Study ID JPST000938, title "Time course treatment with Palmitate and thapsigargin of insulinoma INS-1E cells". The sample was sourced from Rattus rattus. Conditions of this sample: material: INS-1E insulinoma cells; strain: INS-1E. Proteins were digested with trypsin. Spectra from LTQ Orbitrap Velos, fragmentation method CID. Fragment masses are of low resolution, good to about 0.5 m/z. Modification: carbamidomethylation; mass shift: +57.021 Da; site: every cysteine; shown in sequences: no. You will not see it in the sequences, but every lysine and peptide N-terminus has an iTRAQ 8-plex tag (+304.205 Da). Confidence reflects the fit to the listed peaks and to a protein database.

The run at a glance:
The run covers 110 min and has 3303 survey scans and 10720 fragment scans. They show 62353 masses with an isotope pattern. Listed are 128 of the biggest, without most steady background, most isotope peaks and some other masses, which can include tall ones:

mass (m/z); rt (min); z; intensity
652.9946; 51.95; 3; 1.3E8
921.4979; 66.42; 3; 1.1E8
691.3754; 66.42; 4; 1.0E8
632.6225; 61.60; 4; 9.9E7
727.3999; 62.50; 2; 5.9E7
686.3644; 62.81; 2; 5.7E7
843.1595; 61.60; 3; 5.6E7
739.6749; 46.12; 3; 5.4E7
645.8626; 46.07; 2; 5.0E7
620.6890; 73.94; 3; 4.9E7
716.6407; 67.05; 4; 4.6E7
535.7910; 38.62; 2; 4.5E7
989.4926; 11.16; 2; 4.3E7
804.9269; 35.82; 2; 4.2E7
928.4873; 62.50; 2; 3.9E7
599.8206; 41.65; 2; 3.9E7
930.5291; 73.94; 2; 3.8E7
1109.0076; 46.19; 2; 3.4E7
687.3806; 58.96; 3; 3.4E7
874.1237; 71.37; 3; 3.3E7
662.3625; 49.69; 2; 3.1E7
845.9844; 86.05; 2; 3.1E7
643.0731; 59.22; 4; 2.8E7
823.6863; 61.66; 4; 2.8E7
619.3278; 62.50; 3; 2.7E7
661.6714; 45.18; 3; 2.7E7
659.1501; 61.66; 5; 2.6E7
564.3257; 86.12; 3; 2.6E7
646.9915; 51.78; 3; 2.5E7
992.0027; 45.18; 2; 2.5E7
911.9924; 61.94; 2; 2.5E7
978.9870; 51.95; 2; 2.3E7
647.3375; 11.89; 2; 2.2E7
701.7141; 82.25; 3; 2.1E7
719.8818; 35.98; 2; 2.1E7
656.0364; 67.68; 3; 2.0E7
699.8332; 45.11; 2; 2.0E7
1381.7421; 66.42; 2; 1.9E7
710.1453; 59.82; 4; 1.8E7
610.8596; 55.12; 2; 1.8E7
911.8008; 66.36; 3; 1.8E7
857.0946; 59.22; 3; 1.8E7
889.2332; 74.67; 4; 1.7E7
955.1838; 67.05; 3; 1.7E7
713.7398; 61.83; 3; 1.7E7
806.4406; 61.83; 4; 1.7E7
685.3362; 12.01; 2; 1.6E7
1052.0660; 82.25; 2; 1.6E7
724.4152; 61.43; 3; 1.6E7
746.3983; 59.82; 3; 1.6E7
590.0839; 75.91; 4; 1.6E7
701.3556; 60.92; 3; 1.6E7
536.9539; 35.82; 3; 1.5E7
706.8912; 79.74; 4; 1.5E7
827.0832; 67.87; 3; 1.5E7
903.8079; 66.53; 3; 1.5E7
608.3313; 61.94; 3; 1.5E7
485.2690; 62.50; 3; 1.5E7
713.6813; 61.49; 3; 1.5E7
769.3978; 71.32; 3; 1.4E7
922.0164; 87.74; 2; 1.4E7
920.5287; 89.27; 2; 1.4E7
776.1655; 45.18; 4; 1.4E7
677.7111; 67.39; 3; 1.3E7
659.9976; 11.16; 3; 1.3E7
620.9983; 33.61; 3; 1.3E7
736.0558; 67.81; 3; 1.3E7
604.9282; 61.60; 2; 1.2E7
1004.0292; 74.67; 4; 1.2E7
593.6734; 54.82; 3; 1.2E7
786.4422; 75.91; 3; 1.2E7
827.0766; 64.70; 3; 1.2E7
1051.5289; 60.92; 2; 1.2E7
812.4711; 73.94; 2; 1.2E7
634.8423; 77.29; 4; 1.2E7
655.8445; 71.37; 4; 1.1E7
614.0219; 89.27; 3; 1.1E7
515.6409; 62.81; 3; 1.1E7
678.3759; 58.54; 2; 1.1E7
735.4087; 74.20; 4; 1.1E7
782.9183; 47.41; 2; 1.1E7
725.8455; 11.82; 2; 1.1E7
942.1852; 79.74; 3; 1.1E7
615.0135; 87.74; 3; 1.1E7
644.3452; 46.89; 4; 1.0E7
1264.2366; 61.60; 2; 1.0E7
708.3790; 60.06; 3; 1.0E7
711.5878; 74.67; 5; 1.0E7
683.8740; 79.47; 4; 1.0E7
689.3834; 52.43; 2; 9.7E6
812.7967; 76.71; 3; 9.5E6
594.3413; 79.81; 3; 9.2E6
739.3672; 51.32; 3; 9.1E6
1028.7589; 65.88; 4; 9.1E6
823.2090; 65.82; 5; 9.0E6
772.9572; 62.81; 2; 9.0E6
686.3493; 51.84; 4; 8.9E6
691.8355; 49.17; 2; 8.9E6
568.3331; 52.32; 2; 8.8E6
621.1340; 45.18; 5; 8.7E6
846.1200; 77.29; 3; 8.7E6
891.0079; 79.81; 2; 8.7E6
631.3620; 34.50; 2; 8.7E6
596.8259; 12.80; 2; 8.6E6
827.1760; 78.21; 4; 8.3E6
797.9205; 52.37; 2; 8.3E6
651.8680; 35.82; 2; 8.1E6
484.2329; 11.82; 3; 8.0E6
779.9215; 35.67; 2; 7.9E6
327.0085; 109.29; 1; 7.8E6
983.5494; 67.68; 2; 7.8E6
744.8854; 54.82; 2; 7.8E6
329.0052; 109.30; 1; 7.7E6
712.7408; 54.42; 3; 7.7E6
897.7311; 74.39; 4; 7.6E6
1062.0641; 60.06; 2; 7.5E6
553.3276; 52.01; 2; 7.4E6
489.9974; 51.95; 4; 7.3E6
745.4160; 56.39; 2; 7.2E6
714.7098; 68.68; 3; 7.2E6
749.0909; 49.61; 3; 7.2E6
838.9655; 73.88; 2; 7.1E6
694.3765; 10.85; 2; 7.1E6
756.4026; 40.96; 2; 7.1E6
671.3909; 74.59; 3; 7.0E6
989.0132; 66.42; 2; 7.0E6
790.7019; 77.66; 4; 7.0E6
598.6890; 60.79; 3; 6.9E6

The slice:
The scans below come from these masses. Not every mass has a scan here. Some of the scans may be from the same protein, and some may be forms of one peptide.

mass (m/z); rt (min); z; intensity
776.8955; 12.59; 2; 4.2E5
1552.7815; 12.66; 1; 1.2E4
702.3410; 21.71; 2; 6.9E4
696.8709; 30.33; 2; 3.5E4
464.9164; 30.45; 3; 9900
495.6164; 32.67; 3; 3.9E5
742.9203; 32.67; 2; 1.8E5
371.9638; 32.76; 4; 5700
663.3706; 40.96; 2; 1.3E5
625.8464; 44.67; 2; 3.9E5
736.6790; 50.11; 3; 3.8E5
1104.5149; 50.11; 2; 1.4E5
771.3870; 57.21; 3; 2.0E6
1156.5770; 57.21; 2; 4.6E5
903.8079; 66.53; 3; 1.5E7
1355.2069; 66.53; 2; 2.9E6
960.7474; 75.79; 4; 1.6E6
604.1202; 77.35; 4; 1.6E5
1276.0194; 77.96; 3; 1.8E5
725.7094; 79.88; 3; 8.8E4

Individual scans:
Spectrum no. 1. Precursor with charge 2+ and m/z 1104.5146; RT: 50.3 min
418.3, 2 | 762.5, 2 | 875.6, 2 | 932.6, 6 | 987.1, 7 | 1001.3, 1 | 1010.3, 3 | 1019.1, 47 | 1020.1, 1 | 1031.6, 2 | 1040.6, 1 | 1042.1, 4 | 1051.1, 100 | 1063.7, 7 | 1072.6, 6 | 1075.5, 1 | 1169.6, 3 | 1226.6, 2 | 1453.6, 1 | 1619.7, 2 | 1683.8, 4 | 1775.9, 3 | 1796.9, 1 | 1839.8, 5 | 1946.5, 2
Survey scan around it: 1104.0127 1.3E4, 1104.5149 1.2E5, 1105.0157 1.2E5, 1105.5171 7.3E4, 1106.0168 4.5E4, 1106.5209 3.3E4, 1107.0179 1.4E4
Marked peaks: b1 418.3, b4 762.5, b5 875.6, b6 932.6, b7-NH3 1075.5
Candidate: ITENIGCVM[Dioxidation]TGM[Oxidation]TADSR
Probability correct: 0.35
Protein: Proteasome subunit alpha type-6 (Psma6, P60901, Rattus norvegicus), if the peptide is right

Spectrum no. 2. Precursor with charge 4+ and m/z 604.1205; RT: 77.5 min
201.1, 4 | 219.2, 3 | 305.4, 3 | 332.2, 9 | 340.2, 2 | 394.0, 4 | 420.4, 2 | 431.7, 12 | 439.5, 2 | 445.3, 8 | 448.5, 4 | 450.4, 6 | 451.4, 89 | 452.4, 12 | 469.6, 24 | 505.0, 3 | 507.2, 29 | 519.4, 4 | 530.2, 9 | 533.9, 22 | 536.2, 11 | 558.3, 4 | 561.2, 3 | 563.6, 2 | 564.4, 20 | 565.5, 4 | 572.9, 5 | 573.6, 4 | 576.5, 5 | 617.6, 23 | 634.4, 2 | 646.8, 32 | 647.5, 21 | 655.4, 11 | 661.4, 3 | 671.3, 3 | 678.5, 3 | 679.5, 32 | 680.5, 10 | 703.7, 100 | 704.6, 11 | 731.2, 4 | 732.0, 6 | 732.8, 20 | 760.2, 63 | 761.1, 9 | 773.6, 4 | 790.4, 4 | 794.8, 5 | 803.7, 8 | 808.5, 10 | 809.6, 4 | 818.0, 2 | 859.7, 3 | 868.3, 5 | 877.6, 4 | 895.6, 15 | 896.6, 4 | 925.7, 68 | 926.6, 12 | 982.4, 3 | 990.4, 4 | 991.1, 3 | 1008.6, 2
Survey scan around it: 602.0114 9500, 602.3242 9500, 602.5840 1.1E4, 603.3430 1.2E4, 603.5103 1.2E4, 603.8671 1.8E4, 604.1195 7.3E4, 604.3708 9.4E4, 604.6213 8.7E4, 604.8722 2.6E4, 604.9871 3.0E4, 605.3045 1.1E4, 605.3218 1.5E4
Marked peaks: y1 451.4, y2 564.4, y3 679.5, y3++ 340.2, y4 808.5, y5 895.6, y6 1008.6, y6++ 505.0, b1 420.4, b2 519.4, b3 634.4, b4++ 533.9, b6++ 646.8, b7++ 703.7, b8++ 760.2, b9++ 803.7, b10++ 868.3, b11++ 925.7, y3-H2O 661.4, y5-H2O 877.6, y1 isotope 452.4, y2 isotope 565.5, y3 isotope 680.5, y4 isotope 809.6, y5 isotope 896.6
Candidate: DVDKILLISEDLK
Probability correct: 0.99
Protein: Peptidyl-prolyl cis-trans isomerase D (Ppid, Q6DGG0, Rattus norvegicus)

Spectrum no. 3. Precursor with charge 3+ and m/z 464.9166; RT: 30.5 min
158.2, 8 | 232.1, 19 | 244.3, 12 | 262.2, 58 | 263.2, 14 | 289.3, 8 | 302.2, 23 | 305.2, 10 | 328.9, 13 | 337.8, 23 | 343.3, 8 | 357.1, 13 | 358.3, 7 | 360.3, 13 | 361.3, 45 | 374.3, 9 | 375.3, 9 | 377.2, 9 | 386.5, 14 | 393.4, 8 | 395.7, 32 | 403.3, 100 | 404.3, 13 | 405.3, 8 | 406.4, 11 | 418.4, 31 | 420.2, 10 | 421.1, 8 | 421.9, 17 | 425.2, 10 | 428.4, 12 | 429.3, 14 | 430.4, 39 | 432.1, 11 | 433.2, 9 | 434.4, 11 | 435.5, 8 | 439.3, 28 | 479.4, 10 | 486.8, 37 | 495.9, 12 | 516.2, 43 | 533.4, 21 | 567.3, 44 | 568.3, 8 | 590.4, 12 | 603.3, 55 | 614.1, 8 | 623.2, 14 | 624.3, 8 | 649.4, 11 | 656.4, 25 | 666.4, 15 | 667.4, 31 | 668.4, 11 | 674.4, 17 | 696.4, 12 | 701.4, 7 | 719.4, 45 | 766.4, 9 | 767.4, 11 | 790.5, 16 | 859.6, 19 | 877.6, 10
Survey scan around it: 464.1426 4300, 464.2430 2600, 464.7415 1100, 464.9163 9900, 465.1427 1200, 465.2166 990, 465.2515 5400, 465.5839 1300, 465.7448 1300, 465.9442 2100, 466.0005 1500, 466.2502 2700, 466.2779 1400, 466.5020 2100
Marked peaks: y2 289.3, y3 403.3, y4 516.2, y5 603.3, y5++ 302.2, y6 674.4, y6++ 337.8, b1 418.4, b2 533.4, b3 590.4, b4 719.4, b5 790.5, b5++ 395.7, b6++ 439.3, b7++ 495.9, y1-NH3 158.2, b4-H2O 701.4, b6-H2O++ 430.4, b7-H2O++ 486.8, y3 isotope 404.3
Candidate: LDGEASINNR
Probability correct: 0.99
Protein: Activator of 90 kDa heat shock protein ATPase homolog 1 (Ahsa1, M0R811, Rattus norvegicus)

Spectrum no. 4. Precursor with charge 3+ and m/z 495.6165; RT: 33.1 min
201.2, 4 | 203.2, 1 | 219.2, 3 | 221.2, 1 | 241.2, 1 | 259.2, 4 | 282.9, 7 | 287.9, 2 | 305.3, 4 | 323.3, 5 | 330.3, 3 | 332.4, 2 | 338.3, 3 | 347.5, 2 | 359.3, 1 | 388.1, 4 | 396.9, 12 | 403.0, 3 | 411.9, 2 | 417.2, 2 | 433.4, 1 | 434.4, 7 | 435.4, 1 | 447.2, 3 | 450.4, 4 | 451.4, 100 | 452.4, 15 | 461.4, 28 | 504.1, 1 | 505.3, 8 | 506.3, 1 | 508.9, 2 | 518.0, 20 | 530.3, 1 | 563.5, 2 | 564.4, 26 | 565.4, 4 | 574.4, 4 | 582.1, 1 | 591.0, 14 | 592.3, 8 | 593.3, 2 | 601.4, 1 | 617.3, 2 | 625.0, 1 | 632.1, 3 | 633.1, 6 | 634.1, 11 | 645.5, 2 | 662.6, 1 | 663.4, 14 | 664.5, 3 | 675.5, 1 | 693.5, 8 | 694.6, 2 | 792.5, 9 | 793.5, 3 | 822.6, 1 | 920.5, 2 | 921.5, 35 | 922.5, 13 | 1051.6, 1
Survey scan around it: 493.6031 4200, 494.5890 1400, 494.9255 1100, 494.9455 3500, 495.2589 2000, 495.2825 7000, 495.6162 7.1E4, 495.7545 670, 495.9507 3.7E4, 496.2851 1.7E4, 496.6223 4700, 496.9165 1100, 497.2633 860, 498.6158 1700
Marked peaks: y1 451.4, y2 564.4, y2++ 282.9, y3 693.5, y4 822.6, y4++ 411.9, y5++ 447.2, b1 434.4, b2 505.3, b3 592.3, b4 663.4, b5 792.5, b5++ 396.9, b6 921.5, b6++ 461.4, b7++ 518.0, y4-H2O++ 403.0, b3-H2O 574.4, b4-H2O++ 323.3, b1 isotope 435.4, y1 isotope 452.4, b2 isotope 506.3, y2 isotope 565.4, b3 isotope 593.3, b4 isotope 664.5, y3 isotope 694.6, b5 isotope 793.5, b6 isotope 922.5
Candidate: EASAEELK
Probability correct: 0.99
Protein: DnaJ homolog subfamily C member 11 (Dnajc11, A6IUF7, Rattus norvegicus)

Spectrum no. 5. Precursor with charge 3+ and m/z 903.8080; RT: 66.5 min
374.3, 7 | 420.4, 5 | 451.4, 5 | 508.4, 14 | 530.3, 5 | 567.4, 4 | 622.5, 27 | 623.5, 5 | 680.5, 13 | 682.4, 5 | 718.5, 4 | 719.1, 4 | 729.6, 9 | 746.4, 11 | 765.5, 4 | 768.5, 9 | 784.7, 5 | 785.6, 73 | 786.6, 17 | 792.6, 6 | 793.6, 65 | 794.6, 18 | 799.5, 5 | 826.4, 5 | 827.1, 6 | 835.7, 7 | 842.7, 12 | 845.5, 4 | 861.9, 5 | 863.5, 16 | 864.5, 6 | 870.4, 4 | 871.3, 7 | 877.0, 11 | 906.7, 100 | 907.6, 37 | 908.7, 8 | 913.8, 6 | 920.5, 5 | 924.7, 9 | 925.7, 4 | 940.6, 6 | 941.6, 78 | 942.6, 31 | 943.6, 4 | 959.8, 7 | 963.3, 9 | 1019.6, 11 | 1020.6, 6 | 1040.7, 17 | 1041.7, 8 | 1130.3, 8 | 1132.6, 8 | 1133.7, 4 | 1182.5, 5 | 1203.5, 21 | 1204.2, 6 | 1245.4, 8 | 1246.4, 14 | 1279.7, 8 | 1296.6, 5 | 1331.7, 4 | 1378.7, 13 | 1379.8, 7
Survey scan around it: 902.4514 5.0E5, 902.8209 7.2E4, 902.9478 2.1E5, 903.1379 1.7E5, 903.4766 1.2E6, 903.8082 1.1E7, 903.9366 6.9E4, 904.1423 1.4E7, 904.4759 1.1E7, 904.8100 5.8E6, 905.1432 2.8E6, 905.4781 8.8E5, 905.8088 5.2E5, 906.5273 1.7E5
Marked peaks: y1 451.4, y2 508.4, y3 622.5, y4 785.6, y6 941.6, y7 1040.7, y10 1331.7, b1 420.4, b6 1019.6, b8 1279.7, b9 1378.7, b10++ 718.5, b12++ 835.7, b15++ 963.3, b18++ 1130.3, y4-NH3 768.5, y6-NH3 924.7, y3 isotope 623.5, y4 isotope 786.6, y6-NH3 isotope 925.7, y6 isotope 942.6, b6 isotope 1020.6, y7 isotope 1041.7, b9 isotope 1379.8
Candidate: DM[Dioxidation]IILPEMVGSM[Oxidation]VGVYNGK
Probability correct: 0.55
Alternatives: DMIILPEM[Dioxidation]VGSM[Oxidation]VGVYNGK, probability 0.30
These differ only in where the modification sits.
Protein: Small ribosomal subunit protein uS19 (Rps15, P62845, Rattus norvegicus)

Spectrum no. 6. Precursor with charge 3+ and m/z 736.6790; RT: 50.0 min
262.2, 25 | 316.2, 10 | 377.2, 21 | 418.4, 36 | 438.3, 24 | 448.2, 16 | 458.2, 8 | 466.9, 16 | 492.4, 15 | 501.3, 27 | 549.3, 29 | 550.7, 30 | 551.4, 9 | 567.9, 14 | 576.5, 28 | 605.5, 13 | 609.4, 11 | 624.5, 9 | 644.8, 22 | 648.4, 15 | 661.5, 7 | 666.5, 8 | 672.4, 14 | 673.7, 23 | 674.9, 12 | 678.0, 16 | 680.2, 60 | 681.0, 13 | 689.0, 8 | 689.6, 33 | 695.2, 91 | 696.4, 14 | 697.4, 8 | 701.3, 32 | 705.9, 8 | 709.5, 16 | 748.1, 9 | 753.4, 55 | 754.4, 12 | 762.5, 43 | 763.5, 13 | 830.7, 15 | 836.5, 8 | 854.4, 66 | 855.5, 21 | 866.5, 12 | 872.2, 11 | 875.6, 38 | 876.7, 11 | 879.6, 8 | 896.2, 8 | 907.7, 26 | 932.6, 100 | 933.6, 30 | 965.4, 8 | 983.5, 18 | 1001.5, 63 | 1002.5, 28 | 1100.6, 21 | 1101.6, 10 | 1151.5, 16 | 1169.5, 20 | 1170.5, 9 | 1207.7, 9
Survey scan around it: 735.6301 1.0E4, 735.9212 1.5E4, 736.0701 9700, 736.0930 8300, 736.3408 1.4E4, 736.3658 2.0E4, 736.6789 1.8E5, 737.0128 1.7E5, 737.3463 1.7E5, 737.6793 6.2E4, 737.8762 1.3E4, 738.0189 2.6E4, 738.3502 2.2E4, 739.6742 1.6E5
Marked peaks: y2 262.2, y3 377.2, y4 448.2, y5 549.3, y6 696.4, y7 753.4, y8 854.4, y16++ 896.2, b1 418.4, b3 648.4, b4 762.5, b5 875.6, b6 932.6, b9++ 678.0, b12++ 830.7, b11-H2O++ 748.1, b13-H2O++ 872.2, b14-H2O++ 907.7, y6 isotope 697.4, y7 isotope 754.4, b4 isotope 763.5, y8 isotope 855.5, b5 isotope 876.7, b6 isotope 933.6
Candidate: ITENIGCVM[Dioxidation]TGM[Oxidation]TADSR
Probability correct: 0.90
Protein: Proteasome subunit alpha type-6 (Psma6, P60901, Rattus norvegicus)

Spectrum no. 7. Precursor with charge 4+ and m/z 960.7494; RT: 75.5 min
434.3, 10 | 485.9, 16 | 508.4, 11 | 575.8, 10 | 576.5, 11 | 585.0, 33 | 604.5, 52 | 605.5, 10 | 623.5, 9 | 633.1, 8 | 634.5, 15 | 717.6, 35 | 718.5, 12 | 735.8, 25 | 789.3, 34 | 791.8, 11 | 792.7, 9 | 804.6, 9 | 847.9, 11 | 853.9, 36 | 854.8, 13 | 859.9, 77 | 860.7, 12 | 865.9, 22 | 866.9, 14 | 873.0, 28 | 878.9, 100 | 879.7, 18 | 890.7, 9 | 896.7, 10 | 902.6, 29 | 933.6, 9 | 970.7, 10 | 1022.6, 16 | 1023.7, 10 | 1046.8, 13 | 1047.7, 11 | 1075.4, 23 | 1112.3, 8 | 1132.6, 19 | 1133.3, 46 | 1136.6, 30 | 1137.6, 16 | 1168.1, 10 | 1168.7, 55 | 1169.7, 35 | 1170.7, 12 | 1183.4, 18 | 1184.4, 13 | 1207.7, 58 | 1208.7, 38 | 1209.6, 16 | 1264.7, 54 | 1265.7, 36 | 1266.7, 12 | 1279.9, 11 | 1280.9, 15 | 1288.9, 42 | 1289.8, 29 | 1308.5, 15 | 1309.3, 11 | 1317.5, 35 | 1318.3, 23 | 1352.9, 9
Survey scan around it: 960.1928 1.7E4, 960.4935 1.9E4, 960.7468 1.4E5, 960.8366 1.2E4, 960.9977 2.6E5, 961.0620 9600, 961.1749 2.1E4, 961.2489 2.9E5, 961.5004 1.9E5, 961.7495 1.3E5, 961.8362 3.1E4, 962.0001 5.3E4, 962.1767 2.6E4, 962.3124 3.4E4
Marked peaks: y2 508.4, y3 623.5, y6 970.7, y6++ 485.9, y8 1168.7, y8++ 585.0, y9++ 634.5, y16++ 1046.8, y17++ 1075.4, y18++ 1132.6, y19++ 1183.4, y19+++ 789.3, y21++ 1288.9, y21+++ 859.9, y22++ 1317.5, y22+++ 878.9, y23++ 1352.9, b1 434.3, b4 717.6, b5 804.6, b7 1022.6, b8 1136.6, b9 1207.7, b10 1264.7, b6-H2O 933.6, a3 576.5, b3 or b9++ 604.5, b4 isotope 718.5, b7 isotope 1023.7, b8 isotope 1137.6, y8 isotope 1169.7, b9 isotope 1208.7, b10 isotope 1265.7
Candidate: EGLLSM[Oxidation]ANAGPNTN[Deamidated]GSQFFITTVPTPHLDGK
Probability correct: 0.80
Alternatives: EGLLSM[Oxidation]ANAGPN[Deamidated]TNGSQFFITTVPTPHLDGK, probability 0.05
These differ only in where the modification sits.
Protein: Peptidyl-prolyl cis-trans isomerase D (Ppid, Q6DGG0, Rattus norvegicus)

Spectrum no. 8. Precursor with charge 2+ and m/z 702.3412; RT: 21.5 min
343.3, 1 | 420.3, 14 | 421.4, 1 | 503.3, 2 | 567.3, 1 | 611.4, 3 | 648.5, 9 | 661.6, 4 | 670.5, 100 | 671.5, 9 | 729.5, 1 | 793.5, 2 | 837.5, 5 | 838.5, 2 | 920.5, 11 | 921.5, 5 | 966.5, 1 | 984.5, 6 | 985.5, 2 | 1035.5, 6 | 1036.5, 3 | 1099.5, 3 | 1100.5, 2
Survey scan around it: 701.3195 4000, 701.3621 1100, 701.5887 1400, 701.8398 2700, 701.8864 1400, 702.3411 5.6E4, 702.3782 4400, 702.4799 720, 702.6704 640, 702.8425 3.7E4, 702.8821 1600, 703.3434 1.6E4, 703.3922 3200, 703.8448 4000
Marked peaks: y5 611.4, y7 837.5, y8 984.5, b1 420.3, b2 567.3, b4 793.5, y8-H2O 966.5, b1 isotope 421.4, y7 isotope 838.5, y8 isotope 985.5
Candidate: DM[Oxidation]PETSFTR
Probability correct: 0.90
Protein: Afadin (Afdn, O35889, Rattus norvegicus)

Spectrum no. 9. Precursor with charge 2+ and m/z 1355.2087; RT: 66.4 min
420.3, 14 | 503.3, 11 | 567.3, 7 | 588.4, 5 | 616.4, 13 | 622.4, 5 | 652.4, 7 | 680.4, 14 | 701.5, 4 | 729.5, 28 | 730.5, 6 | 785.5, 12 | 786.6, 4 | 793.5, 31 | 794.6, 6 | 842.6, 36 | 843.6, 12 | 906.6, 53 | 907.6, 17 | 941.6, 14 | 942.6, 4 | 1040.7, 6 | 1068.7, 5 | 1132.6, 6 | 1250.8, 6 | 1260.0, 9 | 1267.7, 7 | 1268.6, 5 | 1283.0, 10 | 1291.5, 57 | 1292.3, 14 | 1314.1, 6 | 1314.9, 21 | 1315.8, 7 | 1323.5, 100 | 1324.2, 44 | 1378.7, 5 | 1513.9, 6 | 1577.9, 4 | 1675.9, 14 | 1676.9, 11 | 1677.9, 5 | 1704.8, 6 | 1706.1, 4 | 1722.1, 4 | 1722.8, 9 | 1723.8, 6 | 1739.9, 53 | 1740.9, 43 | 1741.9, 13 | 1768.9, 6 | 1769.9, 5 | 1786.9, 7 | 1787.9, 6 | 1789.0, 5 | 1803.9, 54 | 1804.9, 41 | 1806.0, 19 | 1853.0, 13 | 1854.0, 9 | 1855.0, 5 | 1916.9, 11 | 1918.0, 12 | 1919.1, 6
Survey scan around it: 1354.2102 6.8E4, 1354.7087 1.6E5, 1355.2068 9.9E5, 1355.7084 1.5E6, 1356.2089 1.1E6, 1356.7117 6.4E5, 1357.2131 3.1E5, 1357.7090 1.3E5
Marked peaks: y3 622.4, y4 785.5, y6 941.6, y7 1040.7, y12 1577.9, y14 1803.9, y15 1916.9, b1 420.3, b2 567.3, b3 680.4, b4 793.5, b5 906.6, b7 1132.6, b13 1768.9, y14-NH3 1786.9, a3 652.4, a8 1267.7, y4 isotope 786.6, b4 isotope 794.6, b5 isotope 907.6, y6 isotope 942.6, b13 isotope 1769.9, y14-NH3 isotope 1787.9, y14 isotope 1804.9, y15 isotope 1918.0
Candidate: DM[Oxidation]IILPEM[Dioxidation]VGSMVGVYNGK
Probability correct: 0.80
Alternatives: DM[Oxidation]IILPEMVGSM[Dioxidation]VGVYNGK, probability 0.10
These differ only in where the modification sits.
Protein: Small ribosomal subunit protein uS19 (Rps15, P62845, Rattus norvegicus)

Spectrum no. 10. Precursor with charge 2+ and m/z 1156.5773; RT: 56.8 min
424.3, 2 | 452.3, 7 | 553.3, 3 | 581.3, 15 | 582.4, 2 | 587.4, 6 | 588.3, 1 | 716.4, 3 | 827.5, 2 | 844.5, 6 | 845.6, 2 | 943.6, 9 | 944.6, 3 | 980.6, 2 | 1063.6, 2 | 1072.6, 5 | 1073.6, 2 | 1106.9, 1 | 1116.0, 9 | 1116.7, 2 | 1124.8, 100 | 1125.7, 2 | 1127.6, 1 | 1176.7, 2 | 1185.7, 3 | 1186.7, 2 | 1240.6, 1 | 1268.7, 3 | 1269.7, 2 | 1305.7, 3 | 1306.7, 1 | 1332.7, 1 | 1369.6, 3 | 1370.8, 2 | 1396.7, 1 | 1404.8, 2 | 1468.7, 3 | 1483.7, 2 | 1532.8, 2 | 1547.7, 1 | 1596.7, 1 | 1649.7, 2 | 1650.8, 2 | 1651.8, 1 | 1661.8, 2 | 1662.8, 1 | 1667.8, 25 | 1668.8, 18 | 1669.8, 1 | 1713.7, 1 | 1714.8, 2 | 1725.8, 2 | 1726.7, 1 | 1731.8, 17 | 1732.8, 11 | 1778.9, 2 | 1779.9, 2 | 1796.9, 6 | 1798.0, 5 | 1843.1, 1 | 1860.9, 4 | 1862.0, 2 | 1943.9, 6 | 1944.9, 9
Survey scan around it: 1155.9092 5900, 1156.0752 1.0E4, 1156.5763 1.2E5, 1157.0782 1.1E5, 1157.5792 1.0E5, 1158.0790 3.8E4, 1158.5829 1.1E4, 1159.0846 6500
Marked peaks: y5 587.4, y6 716.4, y7 844.5, y8 943.6, y9 1072.6, y10 1185.7, y15 1731.8, y16 1860.9, b1 452.3, b2 581.3, b6 980.6, b7 1127.6, b9 1369.6, b10 1468.7, a1 424.3, a2 553.3, b2 isotope 582.4, y5 isotope 588.3, y7 isotope 845.6, y8 isotope 944.6, y9 isotope 1073.6, y10 isotope 1186.7, b9 isotope 1370.8, y15 isotope 1732.8, y16 isotope 1862.0
Candidate: FEPSSQM[Oxidation]IEVQEGQNLR
Probability correct: 0.99
Protein: Nodal modulator 1 (Nomo1, D3ZSA9, Rattus norvegicus)

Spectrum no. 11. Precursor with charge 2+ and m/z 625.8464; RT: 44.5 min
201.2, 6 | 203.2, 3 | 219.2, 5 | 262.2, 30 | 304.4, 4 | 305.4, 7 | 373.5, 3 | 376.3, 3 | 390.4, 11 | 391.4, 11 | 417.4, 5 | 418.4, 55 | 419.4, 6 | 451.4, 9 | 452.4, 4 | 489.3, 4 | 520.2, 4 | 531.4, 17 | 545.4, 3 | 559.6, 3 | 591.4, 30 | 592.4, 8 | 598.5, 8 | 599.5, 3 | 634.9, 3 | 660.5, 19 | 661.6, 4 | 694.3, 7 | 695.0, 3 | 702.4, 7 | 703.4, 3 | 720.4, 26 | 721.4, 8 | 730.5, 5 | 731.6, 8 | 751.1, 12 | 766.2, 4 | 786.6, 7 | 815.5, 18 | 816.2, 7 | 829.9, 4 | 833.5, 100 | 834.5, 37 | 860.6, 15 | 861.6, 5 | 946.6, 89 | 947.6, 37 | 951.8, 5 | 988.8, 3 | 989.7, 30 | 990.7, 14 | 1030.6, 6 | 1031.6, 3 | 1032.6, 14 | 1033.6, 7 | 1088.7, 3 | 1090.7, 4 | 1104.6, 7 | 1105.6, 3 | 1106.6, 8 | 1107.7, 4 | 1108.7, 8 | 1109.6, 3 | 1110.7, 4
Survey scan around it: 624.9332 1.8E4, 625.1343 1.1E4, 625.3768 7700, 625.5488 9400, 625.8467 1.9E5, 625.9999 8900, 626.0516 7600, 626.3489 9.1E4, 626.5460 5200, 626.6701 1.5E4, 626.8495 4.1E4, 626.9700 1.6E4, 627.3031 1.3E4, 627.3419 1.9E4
Marked peaks: y2 262.2, y4 520.2, y5 591.4, y6 720.4, y7 833.5, y7++ 417.4, b1 418.4, b2 531.4, b3 660.5, b4 731.6, b5 860.6, b6 989.7, y6-H2O 702.4, y7-H2O 815.5, a1 390.4, b1 isotope 419.4, y5 isotope 592.4, b3 isotope 661.6, y6 isotope 721.4, y7 isotope 834.5, b5 isotope 861.6, b6 isotope 990.7
Candidate: IIEAEESR
Probability correct: 0.99
Protein: DnaJ homolog subfamily C member 11 (Dnajc11, A6IUF7, Rattus norvegicus)

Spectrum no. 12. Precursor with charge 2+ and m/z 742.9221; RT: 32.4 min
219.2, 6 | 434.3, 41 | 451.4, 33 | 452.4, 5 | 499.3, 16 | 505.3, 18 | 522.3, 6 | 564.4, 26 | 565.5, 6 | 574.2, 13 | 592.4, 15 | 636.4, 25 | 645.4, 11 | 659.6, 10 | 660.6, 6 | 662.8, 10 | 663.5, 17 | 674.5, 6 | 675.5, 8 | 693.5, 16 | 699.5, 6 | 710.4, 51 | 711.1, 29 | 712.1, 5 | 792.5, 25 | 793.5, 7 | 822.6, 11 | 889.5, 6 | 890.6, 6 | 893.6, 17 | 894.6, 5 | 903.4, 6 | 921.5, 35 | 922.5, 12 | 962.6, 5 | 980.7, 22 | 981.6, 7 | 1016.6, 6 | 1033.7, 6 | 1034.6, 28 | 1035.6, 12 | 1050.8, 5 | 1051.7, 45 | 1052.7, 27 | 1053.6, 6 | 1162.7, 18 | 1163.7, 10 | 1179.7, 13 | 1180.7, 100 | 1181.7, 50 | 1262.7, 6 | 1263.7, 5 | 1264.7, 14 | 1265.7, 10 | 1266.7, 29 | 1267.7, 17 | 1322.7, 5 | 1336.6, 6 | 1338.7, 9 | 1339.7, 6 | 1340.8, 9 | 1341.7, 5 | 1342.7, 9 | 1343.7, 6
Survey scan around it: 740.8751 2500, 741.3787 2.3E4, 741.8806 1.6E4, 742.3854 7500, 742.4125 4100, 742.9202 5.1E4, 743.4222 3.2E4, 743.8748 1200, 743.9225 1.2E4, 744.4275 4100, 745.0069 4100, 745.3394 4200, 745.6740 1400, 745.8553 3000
Same neutral mass as scan 4, at another charge. The peaks in common include that scan's b2, b3, b4, b5, b6, y1, y3 and y4.
Marked peaks: y1 451.4, y3 693.5, y4 822.6, y5 893.6, y6 980.7, y7 1051.7, b1 434.3, b2 505.3, b3 592.4, b4 663.5, b5 792.5, b6 921.5, b7 1034.6, y3-H2O 675.5, y6-H2O 962.6, y7-H2O 1033.7, b4-H2O 645.4, b6-H2O 903.4, b7-H2O 1016.6, y2 or a3 564.4, y1 isotope 452.4, b5 isotope 793.5, y5 isotope 894.6, b6 isotope 922.5, y6 isotope 981.6, b7 isotope 1035.6, y7 isotope 1052.7
Candidate: EASAEELK
Probability correct: 0.99
Protein: DnaJ homolog subfamily C member 11 (Dnajc11, A6IUF7, Rattus norvegicus)

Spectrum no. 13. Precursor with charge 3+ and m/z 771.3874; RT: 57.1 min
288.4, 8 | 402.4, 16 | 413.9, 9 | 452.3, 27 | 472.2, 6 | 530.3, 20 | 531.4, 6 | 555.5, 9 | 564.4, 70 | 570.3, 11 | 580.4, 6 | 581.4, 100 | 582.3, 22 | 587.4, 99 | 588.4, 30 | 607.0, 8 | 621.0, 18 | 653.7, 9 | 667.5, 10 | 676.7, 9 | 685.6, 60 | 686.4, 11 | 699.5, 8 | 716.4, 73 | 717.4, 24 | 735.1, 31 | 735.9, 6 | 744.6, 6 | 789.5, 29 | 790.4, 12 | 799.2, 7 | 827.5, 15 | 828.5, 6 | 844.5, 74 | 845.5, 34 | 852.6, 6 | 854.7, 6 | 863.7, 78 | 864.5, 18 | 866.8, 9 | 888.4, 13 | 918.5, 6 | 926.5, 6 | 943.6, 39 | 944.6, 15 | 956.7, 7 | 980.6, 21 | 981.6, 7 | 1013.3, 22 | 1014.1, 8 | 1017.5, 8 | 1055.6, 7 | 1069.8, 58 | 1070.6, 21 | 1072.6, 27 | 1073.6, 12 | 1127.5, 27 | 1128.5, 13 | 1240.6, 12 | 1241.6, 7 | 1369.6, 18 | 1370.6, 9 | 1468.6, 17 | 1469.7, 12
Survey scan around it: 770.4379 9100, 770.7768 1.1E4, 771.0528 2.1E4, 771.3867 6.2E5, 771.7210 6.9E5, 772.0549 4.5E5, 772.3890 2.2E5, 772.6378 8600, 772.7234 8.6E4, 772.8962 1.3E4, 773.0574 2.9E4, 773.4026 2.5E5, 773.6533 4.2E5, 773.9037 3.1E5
Same neutral mass as scan 10, at another charge and at about the same time. Shared peaks include that scan's b7, b9, b10, y5, y6, y7, y8 and y9.
Marked peaks: y2 288.4, y3 402.4, y4 530.3, y5 587.4, y6 716.4, y7 844.5, y8 943.6, y8++ 472.2, y9 1072.6, y15++ 866.8, b1 452.3, b2 581.4, b5 852.6, b6 980.6, b7 1127.5, b7++ 564.4, b8 1240.6, b8++ 621.0, b9 1369.6, b9++ 685.6, b10 1468.6, b10++ 735.1, b11++ 799.2, b12++ 863.7, b15++ 1013.3, b16++ 1069.8, y5-NH3 570.3, y6-NH3 699.5, y7-NH3 827.5, y8-NH3 926.5, y9-NH3 1055.6, b12-H2O++ 854.7, y4 isotope 531.4, b2 isotope 582.3, y5 isotope 588.4, y6 isotope 717.4, y7-NH3 isotope 828.5, y7 isotope 845.5, y8 isotope 944.6, b6 isotope 981.6, y9 isotope 1073.6, b7 isotope 1128.5, b8 isotope 1241.6, b9 isotope 1370.6, b10 isotope 1469.7
Candidate: FEPSSQM[Oxidation]IEVQEGQNLR
Probability correct: 0.99
Protein: Nodal modulator 1 (Nomo1, D3ZSA9, Rattus norvegicus)

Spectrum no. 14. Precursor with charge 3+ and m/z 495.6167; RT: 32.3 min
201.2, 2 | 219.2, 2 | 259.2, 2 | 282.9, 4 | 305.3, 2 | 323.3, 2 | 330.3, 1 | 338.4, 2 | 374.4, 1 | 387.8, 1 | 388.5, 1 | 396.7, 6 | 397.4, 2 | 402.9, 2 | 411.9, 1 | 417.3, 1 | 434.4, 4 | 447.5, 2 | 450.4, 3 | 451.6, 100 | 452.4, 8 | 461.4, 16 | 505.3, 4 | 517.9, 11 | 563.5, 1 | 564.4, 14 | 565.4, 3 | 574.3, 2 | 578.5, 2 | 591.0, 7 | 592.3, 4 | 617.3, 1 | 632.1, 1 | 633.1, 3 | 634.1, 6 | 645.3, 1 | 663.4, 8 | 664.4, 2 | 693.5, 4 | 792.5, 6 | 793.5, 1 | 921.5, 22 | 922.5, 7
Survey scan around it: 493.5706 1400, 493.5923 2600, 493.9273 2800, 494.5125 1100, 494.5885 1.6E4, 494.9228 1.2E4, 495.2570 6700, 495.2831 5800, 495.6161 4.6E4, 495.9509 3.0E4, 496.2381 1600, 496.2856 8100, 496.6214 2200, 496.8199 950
Same precursor as scan 4. Shared peaks include that scan's b5++, b6, b6++, b7++, y1, y2, y2++ and y3.
Marked peaks: y1 451.6, y2 564.4, y2++ 282.9, y3 693.5, b2 505.3, b3 592.3, b4 663.4, b5 792.5, b5++ 396.7, b6 921.5, b6++ 461.4, b7++ 517.9, b4-H2O++ 323.3, y2 isotope 565.4, b4 isotope 664.4, b5 isotope 793.5, b6 isotope 922.5
Candidate: EASAEELK
Probability correct: 0.99
Protein: DnaJ homolog subfamily C member 11 (Dnajc11, A6IUF7, Rattus norvegicus)

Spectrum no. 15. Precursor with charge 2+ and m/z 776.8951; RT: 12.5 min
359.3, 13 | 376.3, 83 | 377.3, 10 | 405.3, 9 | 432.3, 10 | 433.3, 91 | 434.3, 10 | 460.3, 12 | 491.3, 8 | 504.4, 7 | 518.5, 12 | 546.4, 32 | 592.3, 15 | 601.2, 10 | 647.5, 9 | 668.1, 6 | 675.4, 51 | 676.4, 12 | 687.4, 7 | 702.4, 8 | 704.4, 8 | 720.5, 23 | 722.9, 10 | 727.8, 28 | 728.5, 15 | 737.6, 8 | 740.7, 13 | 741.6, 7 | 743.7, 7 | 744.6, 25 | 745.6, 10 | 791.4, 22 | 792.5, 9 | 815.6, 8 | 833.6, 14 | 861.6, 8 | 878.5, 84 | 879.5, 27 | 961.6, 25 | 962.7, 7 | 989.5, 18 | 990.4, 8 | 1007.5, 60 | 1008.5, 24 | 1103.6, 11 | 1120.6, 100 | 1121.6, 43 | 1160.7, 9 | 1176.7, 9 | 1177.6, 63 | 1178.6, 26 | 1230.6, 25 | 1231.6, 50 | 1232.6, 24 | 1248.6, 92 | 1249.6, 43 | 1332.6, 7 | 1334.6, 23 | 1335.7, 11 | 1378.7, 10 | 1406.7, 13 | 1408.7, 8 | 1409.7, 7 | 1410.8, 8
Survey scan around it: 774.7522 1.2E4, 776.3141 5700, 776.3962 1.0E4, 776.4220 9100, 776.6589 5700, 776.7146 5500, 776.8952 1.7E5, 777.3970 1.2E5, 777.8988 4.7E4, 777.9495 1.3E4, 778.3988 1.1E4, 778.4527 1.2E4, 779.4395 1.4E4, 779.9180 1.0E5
Marked peaks: y3 376.3, y4 491.3, y5 592.3, y6 720.5, y7 791.4, y8 878.5, y9 1007.5, y9++ 504.4, y10 1120.6, b1 433.3, b2 546.4, b3 675.4, b5 833.6, b6 961.6, b8 1177.6, b10 1378.7, y3-NH3 359.3, y6-H2O 702.4, y9-H2O 989.5, y10-NH3 1103.6, b5-H2O 815.6, b8-NH3 1160.7, a1 405.3, a2 518.5, a3 647.5, y3 isotope 377.3, b1 isotope 434.3, b3 isotope 676.4, y7 isotope 792.5, y8 isotope 879.5, b6 isotope 962.7, y9-H2O isotope 990.4, y9 isotope 1008.5, y10 isotope 1121.6, b8 isotope 1178.6
Candidate: QLESAQTDSNR
Probability correct: 0.99
Protein: Kinesin heavy chain isoform 5C (Kif5c, P56536, Rattus norvegicus)

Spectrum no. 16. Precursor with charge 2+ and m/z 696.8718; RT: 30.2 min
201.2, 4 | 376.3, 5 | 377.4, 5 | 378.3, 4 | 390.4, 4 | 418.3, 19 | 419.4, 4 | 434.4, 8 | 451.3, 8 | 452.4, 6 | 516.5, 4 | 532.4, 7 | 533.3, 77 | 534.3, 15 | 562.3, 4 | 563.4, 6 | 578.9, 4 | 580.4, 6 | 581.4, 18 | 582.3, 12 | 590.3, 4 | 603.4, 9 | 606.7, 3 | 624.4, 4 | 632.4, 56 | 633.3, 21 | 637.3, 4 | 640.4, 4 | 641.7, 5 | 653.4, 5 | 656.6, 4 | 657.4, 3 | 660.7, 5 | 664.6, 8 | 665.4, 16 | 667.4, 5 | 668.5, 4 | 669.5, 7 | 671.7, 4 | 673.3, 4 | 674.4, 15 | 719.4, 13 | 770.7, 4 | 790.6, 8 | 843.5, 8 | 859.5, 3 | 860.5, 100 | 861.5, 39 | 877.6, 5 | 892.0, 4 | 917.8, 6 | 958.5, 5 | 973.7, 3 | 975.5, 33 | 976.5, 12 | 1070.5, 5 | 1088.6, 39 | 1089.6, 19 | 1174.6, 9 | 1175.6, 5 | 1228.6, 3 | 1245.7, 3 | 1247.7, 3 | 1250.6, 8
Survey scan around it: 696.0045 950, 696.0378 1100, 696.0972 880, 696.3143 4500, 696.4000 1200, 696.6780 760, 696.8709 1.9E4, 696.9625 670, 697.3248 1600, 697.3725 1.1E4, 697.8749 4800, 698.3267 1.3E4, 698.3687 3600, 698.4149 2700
Same neutral mass as scan 3, in a different charge state and at about the same time. Shared peaks include scan 3's b1, b2, b3, b4, b5, y4, y5 and y6.
Marked peaks: y4 516.5, y5 603.4, y6 674.4, y8 860.5, y9 975.5, b1 418.3, b2 533.3, b3 590.3, b4 719.4, b5 790.6, b6 877.6, y6-NH3 657.4, y8-NH3 843.5, y9-NH3 958.5, b6-H2O 859.5, a1 390.4, a3 562.3, b1 isotope 419.4, b2 isotope 534.3, y8 isotope 861.5, y9 isotope 976.5
Candidate: LDGEASINNR
Probability correct: 0.99
Protein: Activator of 90 kDa heat shock protein ATPase homolog 1 (Ahsa1, M0R811, Rattus norvegicus)

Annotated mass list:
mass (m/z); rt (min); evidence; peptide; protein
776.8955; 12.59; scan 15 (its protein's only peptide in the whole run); QLESAQTDSNR; Kif5c (rests on one peptide)
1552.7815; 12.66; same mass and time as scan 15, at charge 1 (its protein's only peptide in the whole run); QLESAQTDSNR; Kif5c (rests on one peptide)
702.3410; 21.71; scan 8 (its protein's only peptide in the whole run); DM[Oxidation]PETSFTR; Afdn (rests on one peptide)
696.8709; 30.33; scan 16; LDGEASINNR; Ahsa1
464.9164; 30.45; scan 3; LDGEASINNR; Ahsa1
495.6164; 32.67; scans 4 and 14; EASAEELK; Dnajc11
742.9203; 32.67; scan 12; EASAEELK; Dnajc11
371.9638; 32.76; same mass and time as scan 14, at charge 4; EASAEELK; Dnajc11
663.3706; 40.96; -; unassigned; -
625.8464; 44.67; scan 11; IIEAEESR; Dnajc11
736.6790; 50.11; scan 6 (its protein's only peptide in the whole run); ITENIGCVM[Dioxidation]TGM[Oxidation]TADSR; Psma6 (rests on one peptide)
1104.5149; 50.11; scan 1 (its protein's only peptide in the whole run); ITENIGCVM[Dioxidation]TGM[Oxidation]TADSR (only a guess); Psma6, if the peptide is right (rests on one peptide)
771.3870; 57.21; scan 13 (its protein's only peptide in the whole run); FEPSSQM[Oxidation]IEVQEGQNLR; Nomo1 (rests on one peptide)
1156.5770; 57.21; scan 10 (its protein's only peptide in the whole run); FEPSSQM[Oxidation]IEVQEGQNLR; Nomo1 (rests on one peptide)
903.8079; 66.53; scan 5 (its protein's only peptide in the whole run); DM[Dioxidation]IILPEMVGSM[Oxidation]VGVYNGK (site uncertain); Rps15 (rests on one peptide)
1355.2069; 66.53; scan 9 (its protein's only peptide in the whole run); DM[Oxidation]IILPEM[Dioxidation]VGSMVGVYNGK (site uncertain); Rps15 (rests on one peptide)
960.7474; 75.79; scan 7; EGLLSM[Oxidation]ANAGPNTN[Deamidated]GSQFFITTVPTPHLDGK (site uncertain); Ppid
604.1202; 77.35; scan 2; DVDKILLISEDLK; Ppid
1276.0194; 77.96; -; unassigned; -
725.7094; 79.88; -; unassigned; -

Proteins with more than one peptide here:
- Scans 2 and 7: 2 peptides of Peptidyl-prolyl cis-trans isomerase D (Ppid, Q6DGG0, Rattus norvegicus). These scans cover residues 115-145 and 215-227 of its 370 residues.
- Scans 4, 11, 12 and 14: 2 peptides of DnaJ homolog subfamily C member 11 (Dnajc11, A6IUF7, Rattus norvegicus). These scans cover residues 24-31 and 452-459 of its 559 residues.